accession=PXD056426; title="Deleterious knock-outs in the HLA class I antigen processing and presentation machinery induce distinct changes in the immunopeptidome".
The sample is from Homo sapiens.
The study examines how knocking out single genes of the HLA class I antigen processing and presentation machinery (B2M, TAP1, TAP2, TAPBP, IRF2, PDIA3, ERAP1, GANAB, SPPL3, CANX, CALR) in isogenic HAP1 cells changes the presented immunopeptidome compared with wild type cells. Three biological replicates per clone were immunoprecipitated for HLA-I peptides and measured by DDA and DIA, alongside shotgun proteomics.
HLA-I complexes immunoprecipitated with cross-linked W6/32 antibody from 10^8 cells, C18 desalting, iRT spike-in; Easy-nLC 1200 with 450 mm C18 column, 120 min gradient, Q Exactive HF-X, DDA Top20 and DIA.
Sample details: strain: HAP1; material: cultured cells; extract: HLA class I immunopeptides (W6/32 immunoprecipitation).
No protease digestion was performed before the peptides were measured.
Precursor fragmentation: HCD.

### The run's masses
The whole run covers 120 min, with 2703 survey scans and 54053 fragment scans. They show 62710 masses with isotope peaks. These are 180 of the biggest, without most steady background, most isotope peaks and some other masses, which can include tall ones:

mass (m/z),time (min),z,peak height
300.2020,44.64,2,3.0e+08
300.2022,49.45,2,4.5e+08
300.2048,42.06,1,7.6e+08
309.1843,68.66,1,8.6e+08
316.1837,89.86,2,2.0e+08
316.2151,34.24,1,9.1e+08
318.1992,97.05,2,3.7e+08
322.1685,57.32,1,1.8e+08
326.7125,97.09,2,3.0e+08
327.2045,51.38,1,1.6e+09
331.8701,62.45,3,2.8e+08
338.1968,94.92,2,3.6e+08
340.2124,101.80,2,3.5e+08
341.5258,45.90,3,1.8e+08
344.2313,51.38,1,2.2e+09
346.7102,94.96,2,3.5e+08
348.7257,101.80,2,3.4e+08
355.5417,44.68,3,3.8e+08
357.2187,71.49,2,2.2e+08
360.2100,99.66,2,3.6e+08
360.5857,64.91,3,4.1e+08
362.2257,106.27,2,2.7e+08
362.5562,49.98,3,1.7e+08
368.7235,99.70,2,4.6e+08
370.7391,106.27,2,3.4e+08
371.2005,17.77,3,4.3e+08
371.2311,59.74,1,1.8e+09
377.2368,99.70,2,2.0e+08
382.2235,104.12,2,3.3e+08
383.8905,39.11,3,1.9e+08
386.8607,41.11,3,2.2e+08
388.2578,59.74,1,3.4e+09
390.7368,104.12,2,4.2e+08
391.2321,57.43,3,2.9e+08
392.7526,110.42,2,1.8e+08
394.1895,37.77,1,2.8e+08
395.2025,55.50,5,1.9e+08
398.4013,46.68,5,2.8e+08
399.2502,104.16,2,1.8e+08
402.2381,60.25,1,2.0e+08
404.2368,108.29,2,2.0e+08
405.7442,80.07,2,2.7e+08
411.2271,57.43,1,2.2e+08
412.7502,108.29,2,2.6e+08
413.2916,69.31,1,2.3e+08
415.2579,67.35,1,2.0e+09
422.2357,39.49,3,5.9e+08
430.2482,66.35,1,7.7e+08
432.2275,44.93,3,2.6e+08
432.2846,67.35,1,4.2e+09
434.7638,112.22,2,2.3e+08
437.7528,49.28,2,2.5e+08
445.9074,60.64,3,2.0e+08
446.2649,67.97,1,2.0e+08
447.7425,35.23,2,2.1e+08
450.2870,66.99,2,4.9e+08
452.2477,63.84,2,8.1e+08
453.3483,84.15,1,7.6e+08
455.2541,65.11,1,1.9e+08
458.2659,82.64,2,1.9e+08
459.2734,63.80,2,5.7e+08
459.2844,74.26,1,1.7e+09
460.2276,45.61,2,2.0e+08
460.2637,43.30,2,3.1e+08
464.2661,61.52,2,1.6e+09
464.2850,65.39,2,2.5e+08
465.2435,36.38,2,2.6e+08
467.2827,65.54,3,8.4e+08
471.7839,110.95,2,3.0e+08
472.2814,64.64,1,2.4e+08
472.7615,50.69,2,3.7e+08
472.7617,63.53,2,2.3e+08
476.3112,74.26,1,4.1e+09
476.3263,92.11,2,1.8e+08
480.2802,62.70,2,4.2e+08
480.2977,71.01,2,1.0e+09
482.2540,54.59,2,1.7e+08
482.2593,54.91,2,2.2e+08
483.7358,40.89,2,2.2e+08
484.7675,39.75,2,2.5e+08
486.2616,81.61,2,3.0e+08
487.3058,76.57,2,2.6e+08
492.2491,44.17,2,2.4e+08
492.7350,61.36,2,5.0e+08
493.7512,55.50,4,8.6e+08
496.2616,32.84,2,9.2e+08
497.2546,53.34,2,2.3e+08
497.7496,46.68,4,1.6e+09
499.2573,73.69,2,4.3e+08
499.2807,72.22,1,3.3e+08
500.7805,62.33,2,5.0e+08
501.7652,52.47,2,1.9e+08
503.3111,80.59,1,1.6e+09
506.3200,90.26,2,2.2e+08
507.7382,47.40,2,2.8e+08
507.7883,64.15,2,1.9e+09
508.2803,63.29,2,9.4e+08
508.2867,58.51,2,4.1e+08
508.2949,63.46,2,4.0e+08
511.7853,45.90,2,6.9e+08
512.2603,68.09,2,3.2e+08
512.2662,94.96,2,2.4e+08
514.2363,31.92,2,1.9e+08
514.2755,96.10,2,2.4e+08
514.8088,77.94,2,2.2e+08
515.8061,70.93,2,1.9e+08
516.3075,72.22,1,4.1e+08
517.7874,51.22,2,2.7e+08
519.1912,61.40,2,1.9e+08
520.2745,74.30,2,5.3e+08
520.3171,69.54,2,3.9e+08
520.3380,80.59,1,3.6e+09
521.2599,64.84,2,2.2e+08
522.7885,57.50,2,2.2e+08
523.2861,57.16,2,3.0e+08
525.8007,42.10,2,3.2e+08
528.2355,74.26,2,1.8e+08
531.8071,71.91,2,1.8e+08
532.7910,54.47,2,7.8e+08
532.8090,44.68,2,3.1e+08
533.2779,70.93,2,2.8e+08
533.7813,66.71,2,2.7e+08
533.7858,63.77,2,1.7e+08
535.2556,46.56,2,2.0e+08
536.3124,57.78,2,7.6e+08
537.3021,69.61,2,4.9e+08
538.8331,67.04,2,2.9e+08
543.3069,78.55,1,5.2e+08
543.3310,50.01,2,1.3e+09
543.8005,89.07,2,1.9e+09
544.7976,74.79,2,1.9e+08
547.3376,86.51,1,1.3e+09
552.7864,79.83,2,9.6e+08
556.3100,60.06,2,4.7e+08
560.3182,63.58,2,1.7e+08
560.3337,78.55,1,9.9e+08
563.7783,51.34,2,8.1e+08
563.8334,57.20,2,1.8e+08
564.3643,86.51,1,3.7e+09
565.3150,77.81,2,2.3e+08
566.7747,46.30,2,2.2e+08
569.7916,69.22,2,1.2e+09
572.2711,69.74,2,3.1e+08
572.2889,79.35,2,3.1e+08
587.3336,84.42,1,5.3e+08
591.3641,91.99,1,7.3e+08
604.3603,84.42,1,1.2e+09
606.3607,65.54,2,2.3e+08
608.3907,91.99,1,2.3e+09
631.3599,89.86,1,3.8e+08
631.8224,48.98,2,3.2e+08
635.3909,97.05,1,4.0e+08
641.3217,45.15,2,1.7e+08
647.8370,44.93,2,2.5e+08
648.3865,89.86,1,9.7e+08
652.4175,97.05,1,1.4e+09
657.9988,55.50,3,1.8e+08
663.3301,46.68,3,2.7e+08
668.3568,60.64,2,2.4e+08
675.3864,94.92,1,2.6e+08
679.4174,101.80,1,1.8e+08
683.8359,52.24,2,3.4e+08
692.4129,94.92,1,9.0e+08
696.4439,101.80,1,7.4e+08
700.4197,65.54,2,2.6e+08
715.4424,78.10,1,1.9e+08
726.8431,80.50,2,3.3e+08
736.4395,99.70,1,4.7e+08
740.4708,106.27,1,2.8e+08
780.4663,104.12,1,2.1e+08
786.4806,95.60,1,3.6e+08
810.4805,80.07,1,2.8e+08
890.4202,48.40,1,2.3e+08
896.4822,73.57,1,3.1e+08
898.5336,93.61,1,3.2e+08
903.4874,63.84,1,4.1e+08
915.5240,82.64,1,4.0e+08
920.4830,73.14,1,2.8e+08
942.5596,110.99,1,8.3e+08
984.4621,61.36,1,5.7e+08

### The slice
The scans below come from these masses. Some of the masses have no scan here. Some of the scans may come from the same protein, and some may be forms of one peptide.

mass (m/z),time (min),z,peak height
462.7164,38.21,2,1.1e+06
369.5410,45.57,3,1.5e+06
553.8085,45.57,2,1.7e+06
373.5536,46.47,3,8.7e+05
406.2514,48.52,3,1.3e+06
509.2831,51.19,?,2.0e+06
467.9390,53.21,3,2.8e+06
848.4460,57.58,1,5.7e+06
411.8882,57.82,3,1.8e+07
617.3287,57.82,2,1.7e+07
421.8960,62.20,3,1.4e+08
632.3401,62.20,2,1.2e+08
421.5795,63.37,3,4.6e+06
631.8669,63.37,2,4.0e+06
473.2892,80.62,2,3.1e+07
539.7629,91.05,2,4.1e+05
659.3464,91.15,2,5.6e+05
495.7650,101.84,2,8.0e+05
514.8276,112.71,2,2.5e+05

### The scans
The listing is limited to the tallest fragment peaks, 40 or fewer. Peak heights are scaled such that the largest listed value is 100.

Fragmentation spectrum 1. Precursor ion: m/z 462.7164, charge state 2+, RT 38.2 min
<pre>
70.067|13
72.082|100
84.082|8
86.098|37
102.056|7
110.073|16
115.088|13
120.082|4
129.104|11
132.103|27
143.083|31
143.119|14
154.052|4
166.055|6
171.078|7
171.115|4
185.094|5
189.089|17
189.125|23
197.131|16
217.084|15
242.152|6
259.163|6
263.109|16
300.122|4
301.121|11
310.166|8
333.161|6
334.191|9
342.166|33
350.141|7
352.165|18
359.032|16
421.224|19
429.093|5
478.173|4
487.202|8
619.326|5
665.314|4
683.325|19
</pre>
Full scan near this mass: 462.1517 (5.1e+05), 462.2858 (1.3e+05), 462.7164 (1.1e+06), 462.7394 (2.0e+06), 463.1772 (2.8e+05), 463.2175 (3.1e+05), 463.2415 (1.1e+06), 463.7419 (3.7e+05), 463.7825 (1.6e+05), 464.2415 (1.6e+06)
Assignment: SETTTSEGL
Chance of being right: 85%
Next best: nothing close
Ions assigned: 132.10 [y1]; 189.13 [y2]; 217.08 [b2]; 171.12 [y2-H2O]; 300.12 [b3-H2O]; 189.09 [a2]; 86.10 [Imm-L/I]; 102.06 [Imm-E]

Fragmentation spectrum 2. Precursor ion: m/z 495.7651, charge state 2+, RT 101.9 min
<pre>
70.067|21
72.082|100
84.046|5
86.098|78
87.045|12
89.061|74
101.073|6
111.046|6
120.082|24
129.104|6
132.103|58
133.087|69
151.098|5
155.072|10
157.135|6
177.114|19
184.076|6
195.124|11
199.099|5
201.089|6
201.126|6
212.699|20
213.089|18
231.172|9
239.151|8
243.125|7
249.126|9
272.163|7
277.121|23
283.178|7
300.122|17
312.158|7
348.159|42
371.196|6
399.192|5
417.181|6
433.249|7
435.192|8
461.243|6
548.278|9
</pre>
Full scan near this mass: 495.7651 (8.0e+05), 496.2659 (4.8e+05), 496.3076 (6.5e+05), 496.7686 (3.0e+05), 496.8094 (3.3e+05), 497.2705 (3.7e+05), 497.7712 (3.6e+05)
Assignment: FEAISPDVL
Chance of being right: 99%
Next best: nothing close
Ions assigned: 132.10 [y1]; 231.17 [y2]; 277.12 [b2]; 348.16 [b3]; 461.24 [b4]; 548.28 [b5]; 249.13 [a2]; 433.25 [a4]; 201.09 [int. EA]; 201.13 [int. IS]; 213.09 [int. PD]; 272.16 [int. AIS]; 300.12 [int. SPD]; 312.16 [int. PDV]; 399.19 [int. SPDV]; 70.07 [Imm-P]; 72.08 [Imm-V]; 84.05 [Imm-E-H2O]; 86.10 [Imm-L/I]; 120.08 [Imm-F]

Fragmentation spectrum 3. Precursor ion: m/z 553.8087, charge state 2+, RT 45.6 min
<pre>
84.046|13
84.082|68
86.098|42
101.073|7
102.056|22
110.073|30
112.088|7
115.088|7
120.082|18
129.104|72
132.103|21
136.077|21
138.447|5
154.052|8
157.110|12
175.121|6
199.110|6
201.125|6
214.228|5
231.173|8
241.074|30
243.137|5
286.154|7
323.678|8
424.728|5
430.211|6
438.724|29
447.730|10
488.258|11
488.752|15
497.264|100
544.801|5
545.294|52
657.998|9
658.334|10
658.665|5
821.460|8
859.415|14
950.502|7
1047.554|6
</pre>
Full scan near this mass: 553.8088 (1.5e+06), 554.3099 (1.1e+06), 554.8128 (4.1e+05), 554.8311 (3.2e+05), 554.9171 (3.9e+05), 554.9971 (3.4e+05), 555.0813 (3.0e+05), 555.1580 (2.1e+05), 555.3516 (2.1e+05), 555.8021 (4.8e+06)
Assignment: REFGRTEVI
Chance of being right: 99%
Next best: nothing close
Ions assigned: 132.10 [y1]; 231.17 [y2]; 821.46 [y7]; 950.50 [y8]; 286.15 [b2]; 323.68 [b5^2]; 438.72 [b7^2]; 488.26 [b8^2]; 859.42 [b7-NH3]; 430.21 [b7-NH3^2]; 544.80 [parent-H2O^2]; 545.29 [parent-NH3^2]; 84.05 [Imm-E-H2O]; 86.10 [Imm-L/I]; 102.06 [Imm-E]; 112.09 [Imm-R-NH3]; 120.08 [Imm-F]

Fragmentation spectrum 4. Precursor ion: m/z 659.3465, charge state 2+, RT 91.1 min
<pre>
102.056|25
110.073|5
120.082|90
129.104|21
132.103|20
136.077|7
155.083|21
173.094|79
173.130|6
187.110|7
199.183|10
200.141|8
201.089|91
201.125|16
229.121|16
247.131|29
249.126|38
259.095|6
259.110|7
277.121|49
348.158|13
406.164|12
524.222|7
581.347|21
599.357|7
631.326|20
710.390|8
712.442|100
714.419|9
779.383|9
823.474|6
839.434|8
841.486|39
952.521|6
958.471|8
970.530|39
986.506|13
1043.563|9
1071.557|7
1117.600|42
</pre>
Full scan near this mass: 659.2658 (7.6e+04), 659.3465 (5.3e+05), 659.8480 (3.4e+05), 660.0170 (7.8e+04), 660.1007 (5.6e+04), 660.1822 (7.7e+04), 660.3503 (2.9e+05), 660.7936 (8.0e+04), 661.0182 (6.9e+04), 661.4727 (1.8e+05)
Assignment: AEFEEPRVIDL
Chance of being right: 99%
Next best: nothing close
Ions assigned: 132.10 [y1]; 247.13 [y2]; 712.44 [y6]; 841.49 [y7]; 970.53 [y8]; 1117.60 [y9]; 201.09 [b2]; 348.16 [b3]; 958.47 [b8]; 1071.56 [b9]; 229.12 [y2-H2O]; 823.47 [y7-H2O]; 952.52 [y8-H2O]; 173.09 [a2]; 1043.56 [a9]; 249.13 [int. EF-CO]; 259.10 [int. EE]; 259.11 [int. EF-H2O]; 277.12 [int. EF]; 406.16 [int. EFE]; 581.35 [int. PRVID]; 102.06 [Imm-E]; 120.08 [Imm-F]

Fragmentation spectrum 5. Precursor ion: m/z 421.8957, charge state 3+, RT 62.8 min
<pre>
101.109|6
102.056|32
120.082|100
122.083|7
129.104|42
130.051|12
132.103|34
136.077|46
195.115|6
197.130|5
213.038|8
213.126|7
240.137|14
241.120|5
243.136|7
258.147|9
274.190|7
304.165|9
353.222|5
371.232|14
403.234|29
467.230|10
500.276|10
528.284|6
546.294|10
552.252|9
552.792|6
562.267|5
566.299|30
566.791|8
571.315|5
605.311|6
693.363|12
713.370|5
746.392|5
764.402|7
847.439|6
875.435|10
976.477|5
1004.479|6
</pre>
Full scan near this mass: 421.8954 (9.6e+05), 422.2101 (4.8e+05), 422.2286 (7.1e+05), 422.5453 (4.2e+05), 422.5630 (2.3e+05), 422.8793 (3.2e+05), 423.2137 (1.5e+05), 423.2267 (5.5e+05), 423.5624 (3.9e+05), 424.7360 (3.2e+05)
Assignment: KELEAFREEL
Chance of being right: 99%
Next best: nothing close
Ions assigned: 132.10 [y1]; 546.29 [y4]; 693.36 [y5]; 764.40 [y6]; 258.15 [b2]; 371.23 [b3]; 500.28 [b4]; 571.32 [b5]; 566.79 [b9^2]; 243.14 [y2-H2O]; 528.28 [y4-H2O]; 746.39 [y6-H2O]; 875.44 [y7-H2O]; 240.14 [b2-H2O]; 241.12 [b2-NH3]; 353.22 [b3-H2O]; 101.11 [a1]; 562.27 [int. FREE]; 102.06 [Imm-E]; 120.08 [Imm-F]

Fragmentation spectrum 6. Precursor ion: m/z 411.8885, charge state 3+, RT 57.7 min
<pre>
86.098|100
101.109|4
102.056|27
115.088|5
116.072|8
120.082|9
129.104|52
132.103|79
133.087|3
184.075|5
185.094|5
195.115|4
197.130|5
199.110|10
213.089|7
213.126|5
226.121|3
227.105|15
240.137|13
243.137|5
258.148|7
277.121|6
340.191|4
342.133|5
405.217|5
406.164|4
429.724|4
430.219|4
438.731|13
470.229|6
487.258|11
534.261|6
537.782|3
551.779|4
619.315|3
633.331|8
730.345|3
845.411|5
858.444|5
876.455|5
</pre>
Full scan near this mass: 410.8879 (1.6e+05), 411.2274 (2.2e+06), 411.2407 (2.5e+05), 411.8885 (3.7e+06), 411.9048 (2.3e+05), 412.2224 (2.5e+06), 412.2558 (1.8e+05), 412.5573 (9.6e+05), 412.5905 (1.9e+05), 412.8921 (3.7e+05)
Assignment: KEFEVKDPEL
Chance of being right: 99%
Next best: nothing close
Ions assigned: 132.10 [y1]; 258.15 [b2]; 405.22 [b3]; 534.26 [b4]; 633.33 [b5]; 876.46 [b7]; 438.73 [b7^2]; 487.26 [b8^2]; 551.78 [b9^2]; 243.14 [y2-H2O]; 340.19 [y3-H2O]; 240.14 [b2-H2O]; 858.44 [b7-H2O]; 429.72 [b7-H2O^2]; 430.22 [b7-NH3^2]; 101.11 [a1]; 185.09 [int. DP-CO]; 199.11 [int. PE-CO]; 213.09 [int. DP]; 227.11 [int. PE]; 277.12 [int. EF]; 342.13 [int. DPE]; 406.16 [int. EFE]; 470.23 [int. KDPE]; 86.10 [Imm-L/I]; 102.06 [Imm-E]; 120.08 [Imm-F]

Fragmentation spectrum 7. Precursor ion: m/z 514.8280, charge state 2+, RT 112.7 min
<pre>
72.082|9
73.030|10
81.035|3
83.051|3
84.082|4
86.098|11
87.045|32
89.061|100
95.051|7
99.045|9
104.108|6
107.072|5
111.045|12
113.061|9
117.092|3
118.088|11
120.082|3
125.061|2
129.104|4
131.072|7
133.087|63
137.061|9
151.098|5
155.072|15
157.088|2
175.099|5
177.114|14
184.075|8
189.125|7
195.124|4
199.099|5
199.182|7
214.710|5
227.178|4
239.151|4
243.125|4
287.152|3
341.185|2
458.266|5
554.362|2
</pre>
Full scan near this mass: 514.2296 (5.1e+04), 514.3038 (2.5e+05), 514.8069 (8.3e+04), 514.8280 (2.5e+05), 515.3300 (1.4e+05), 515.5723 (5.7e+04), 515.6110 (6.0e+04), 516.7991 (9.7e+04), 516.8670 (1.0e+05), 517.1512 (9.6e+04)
Assignment: unassigned

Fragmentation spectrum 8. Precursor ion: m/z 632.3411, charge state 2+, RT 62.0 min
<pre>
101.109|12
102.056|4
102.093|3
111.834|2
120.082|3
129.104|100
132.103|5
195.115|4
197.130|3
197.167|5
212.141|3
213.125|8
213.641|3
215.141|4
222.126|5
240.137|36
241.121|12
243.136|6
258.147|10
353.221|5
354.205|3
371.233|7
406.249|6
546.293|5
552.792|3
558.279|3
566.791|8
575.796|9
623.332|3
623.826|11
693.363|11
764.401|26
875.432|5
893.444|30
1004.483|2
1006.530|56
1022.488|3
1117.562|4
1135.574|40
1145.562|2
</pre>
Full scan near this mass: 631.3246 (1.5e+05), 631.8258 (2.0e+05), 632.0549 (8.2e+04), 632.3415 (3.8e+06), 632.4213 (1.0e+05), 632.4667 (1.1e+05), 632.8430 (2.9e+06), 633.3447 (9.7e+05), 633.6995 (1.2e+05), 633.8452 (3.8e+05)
The same neutral mass as scan 5, at another charge. Recurring here: scan 5's b2, b3, b9^2, y1, y4, y5 and y6.
Assignment: KELEAFREEL
Chance of being right: 99%
Next best: nothing close
Ions assigned: 132.10 [y1]; 546.29 [y4]; 693.36 [y5]; 764.40 [y6]; 893.44 [y7]; 1006.53 [y8]; 1135.57 [y9]; 258.15 [b2]; 371.23 [b3]; 566.79 [b9^2]; 243.14 [y2-H2O]; 875.43 [y7-H2O]; 1117.56 [y9-H2O]; 240.14 [b2-H2O]; 241.12 [b2-NH3]; 353.22 [b3-H2O]; 354.21 [b3-NH3]; 558.28 [b9-NH3^2]; 101.11 [a1]; 623.33 [parent-H2O^2]; 623.83 [parent-NH3^2]; 102.06 [Imm-E]; 120.08 [Imm-F]

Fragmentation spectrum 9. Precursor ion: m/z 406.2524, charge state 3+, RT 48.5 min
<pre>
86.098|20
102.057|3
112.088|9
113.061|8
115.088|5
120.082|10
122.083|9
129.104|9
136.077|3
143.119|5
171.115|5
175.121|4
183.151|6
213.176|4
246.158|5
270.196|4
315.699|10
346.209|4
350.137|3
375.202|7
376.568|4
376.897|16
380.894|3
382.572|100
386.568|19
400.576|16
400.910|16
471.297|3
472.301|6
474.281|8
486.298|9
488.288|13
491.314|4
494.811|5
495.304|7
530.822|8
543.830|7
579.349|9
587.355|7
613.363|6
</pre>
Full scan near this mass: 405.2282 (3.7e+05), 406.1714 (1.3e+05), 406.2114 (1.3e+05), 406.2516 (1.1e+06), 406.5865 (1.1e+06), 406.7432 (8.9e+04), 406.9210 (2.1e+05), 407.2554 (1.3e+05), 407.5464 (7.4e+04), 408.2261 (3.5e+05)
Assignment: RLFGRVLERA
Chance of being right: 99%
Next best: nothing close
Ions assigned: 246.16 [y2]; 375.20 [y3]; 488.29 [y4]; 587.36 [y5]; 530.82 [y9^2]; 270.20 [b2]; 315.70 [b5^2]; 486.30 [b8^2]; 613.36 [b5-NH3]; 400.58 [parent-NH3^3]; 474.28 [int. LFGR]; 86.10 [Imm-L/I]; 102.06 [Imm-E]; 112.09 [Imm-R-NH3]; 120.08 [Imm-F]; 400.91 [parent-NH3^3 isotope]

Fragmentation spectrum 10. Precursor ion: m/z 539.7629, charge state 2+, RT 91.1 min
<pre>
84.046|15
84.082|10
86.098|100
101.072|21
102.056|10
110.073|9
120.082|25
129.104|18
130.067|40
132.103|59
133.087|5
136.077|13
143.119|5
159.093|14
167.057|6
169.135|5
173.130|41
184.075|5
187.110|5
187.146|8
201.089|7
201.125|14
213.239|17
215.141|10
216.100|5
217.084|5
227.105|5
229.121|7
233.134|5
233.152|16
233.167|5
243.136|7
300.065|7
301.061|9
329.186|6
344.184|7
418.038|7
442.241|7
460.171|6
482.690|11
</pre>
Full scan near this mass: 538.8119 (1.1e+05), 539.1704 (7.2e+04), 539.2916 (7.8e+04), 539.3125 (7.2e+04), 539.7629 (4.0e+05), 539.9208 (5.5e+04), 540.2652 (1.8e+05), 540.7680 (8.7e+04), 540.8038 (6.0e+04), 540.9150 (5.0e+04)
Assignment: SLQSEDWTL
Chance of being right: 75%
Next best: nothing close
Ions assigned: 132.10 [y1]; 233.15 [y2]; 201.13 [b2]; 329.19 [b3]; 215.14 [y2-H2O]; 173.13 [a2]; 216.10 [int. QS]; 217.08 [int. SE]; 460.17 [int. QSED]; 84.05 [Imm-E-H2O]; 86.10 [Imm-L/I]; 101.07 [Imm-Q]; 102.06 [Imm-E]; 159.09 [Imm-W]

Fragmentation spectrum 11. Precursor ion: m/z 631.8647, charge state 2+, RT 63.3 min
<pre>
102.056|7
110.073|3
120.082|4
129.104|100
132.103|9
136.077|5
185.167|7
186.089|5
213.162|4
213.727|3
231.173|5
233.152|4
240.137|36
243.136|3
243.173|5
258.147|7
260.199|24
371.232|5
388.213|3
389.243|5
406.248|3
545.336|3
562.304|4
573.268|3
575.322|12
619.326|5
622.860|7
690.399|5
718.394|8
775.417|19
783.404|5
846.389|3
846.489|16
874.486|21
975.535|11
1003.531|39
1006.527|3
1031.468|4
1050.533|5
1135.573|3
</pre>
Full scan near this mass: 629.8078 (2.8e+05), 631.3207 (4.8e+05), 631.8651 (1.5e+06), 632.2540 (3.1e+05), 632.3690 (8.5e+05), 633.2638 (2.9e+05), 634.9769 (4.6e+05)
Assignment: RELYGVGVEKL
Chance of being right: 99%
Next best: nothing close
Ions assigned: 132.10 [y1]; 260.20 [y2]; 389.24 [y3]; 545.34 [y5]; 562.30 [b4]; 619.33 [b5]; 718.39 [b6]; 775.42 [b7]; 388.21 [b7^2]; 874.49 [b8]; 1003.53 [b9]; 243.17 [y2-NH3]; 371.23 [y3-H2O]; 690.40 [a6]; 846.49 [a8]; 975.54 [a9]; 622.86 [parent-H2O^2]; 240.14 [int. EK-H2O]; 243.14 [int. EL]; 258.15 [int. EK]; 102.06 [Imm-E]; 136.08 [Imm-Y]

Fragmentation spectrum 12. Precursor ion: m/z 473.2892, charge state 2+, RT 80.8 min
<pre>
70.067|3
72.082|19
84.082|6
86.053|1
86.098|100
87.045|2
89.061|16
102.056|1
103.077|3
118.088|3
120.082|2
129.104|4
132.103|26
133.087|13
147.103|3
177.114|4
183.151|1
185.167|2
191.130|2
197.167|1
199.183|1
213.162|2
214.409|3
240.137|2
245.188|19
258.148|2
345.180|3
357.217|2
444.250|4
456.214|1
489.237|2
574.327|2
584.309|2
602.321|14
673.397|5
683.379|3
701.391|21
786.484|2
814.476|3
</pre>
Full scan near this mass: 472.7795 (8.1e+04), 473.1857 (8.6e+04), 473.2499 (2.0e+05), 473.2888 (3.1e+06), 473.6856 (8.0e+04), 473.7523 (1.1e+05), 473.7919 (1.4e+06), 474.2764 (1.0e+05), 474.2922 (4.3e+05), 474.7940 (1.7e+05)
Assignment: KESSGLVLL
Chance of being right: 99%
Next best: nothing close
Ions assigned: 132.10 [y1]; 245.19 [y2]; 258.15 [b2]; 345.18 [b3]; 489.24 [b5]; 602.32 [b6]; 701.39 [b7]; 814.48 [b8]; 240.14 [b2-H2O]; 584.31 [b6-H2O]; 683.38 [b7-H2O]; 574.33 [a6]; 673.40 [a7]; 786.48 [a8]; 185.17 [int. LV-CO]; 213.16 [int. LV]; 357.22 [int. SGLV]; 72.08 [Imm-V]; 84.08 [Imm-K-NH3]; 86.10 [Imm-L/I]; 102.06 [Imm-E]

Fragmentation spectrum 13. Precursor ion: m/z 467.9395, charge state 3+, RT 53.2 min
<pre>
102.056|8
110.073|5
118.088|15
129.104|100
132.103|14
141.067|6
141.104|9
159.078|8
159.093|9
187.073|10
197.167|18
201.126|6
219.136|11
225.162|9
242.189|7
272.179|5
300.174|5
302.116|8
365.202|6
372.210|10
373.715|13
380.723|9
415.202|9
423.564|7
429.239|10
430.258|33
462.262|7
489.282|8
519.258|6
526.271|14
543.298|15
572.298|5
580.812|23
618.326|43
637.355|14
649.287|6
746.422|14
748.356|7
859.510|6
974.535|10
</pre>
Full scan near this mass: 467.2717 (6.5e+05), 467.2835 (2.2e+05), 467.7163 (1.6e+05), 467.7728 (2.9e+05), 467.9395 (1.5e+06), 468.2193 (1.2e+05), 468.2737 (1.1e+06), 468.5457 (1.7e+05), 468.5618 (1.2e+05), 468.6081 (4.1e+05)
Assignment: KIWDLKERTNV
Chance of being right: 99%
Next best: nothing close
Ions assigned: 118.09 [y1]; 489.28 [y4]; 618.33 [y5]; 746.42 [y6]; 373.72 [y6^2]; 859.51 [y7]; 430.26 [y7^2]; 974.54 [y8]; 580.81 [y9^2]; 637.36 [y10^2]; 242.19 [b2]; 543.30 [b4]; 365.20 [y6-NH3^2]; 572.30 [y9-NH3^2]; 225.16 [b2-NH3]; 526.27 [b4-NH3]; 462.26 [parent-NH3^3]; 272.18 [int. IW-CO]; 300.17 [int. IW]; 302.12 [int. WD]; 415.20 [int. IWD]; 102.06 [Imm-E]; 159.09 [Imm-W]

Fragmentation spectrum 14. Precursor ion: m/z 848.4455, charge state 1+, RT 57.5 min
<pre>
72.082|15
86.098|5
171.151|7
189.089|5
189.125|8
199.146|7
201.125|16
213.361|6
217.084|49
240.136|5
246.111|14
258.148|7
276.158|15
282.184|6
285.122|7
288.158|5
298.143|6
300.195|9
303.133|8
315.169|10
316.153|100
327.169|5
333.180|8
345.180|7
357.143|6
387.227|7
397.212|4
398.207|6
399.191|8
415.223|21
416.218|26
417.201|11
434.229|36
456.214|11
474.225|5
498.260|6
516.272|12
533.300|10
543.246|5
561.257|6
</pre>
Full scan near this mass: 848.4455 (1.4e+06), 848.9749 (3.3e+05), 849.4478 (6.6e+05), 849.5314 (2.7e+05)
Assignment: SEVVTGSGL
Chance of being right: 99%
Next best: nothing close
Ions assigned: 189.13 [y2]; 276.16 [y3]; 333.18 [y4]; 434.23 [y5]; 533.30 [y6]; 217.08 [b2]; 316.15 [b3]; 415.22 [b4]; 516.27 [b5]; 258.15 [y3-H2O]; 315.17 [y4-H2O]; 416.22 [y5-H2O]; 397.21 [b4-H2O]; 498.26 [b5-H2O]; 189.09 [a2]; 288.16 [a3]; 387.23 [a4]; 171.15 [int. VV-CO]; 199.15 [int. VV]; 201.13 [int. VT]; 246.11 [int. TGS]; 282.18 [int. VVT-H2O]; 300.20 [int. VVT]; 303.13 [int. TGSG]; 345.18 [int. VTGS]; 72.08 [Imm-V]; 86.10 [Imm-L/I]

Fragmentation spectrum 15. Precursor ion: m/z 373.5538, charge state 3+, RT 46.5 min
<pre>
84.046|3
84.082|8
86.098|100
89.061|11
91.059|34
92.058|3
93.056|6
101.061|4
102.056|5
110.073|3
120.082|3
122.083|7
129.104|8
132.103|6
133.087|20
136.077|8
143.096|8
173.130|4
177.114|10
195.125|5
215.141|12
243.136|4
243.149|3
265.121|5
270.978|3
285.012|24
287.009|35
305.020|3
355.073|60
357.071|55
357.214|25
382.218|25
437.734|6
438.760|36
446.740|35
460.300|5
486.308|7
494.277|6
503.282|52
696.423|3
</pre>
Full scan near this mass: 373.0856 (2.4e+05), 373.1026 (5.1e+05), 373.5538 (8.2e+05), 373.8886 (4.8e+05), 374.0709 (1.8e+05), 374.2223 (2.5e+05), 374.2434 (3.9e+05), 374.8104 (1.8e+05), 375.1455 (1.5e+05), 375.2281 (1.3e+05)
Assignment: IEYARPTRL
Chance of being right: 98%
Next best: nothing close
Ions assigned: 132.10 [y1]; 486.31 [y4]; 438.76 [y7^2]; 503.28 [y8^2]; 243.14 [b2]; 494.28 [b8^2]; 696.42 [y6-NH3]; 215.14 [a2]; 84.05 [Imm-E-H2O]; 86.10 [Imm-L/I]; 102.06 [Imm-E]; 136.08 [Imm-Y]

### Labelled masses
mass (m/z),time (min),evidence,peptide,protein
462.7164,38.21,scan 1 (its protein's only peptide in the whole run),SETTTSEGL,KANSL1 (rests on one peptide)
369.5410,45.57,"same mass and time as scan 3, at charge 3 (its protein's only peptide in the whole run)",REFGRTEVI,CPNE5 (or a close relative) (rests on one peptide)
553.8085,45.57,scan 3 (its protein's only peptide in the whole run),REFGRTEVI,CPNE5 (or a close relative) (rests on one peptide)
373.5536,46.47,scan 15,IEYARPTRL,HNRNPLL
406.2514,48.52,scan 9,RLFGRVLERA,P3H4
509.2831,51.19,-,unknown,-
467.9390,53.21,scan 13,KIWDLKERTNV,PRPF19
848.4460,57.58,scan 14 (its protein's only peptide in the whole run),SEVVTGSGL,CYFIP2 (rests on one peptide)
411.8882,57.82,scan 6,KEFEVKDPEL,DDX24
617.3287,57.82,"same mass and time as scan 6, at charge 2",KEFEVKDPEL,DDX24
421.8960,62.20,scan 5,KELEAFREEL,LRPAP1
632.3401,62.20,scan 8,KELEAFREEL,LRPAP1
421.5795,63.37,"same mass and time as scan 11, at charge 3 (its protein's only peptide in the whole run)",RELYGVGVEKL,RFC3 (rests on one peptide)
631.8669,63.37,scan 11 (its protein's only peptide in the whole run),RELYGVGVEKL,RFC3 (rests on one peptide)
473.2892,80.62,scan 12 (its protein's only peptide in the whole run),KESSGLVLL,RPUSD3 (rests on one peptide)
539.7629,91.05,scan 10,SLQSEDWTL (uncertain),"TOM1L2, if the peptide is right"
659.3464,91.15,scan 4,AEFEEPRVIDL,LRPAP1
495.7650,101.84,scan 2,FEAISPDVL,KANK1
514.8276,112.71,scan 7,unknown,-

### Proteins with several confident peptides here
- Scans 4, 5 and 8: 2 peptides of Alpha-2-macroglobulin receptor-associated protein (LRPAP1, P30533). These scans cover residues 250-260 and 272-281 of its 357 residues.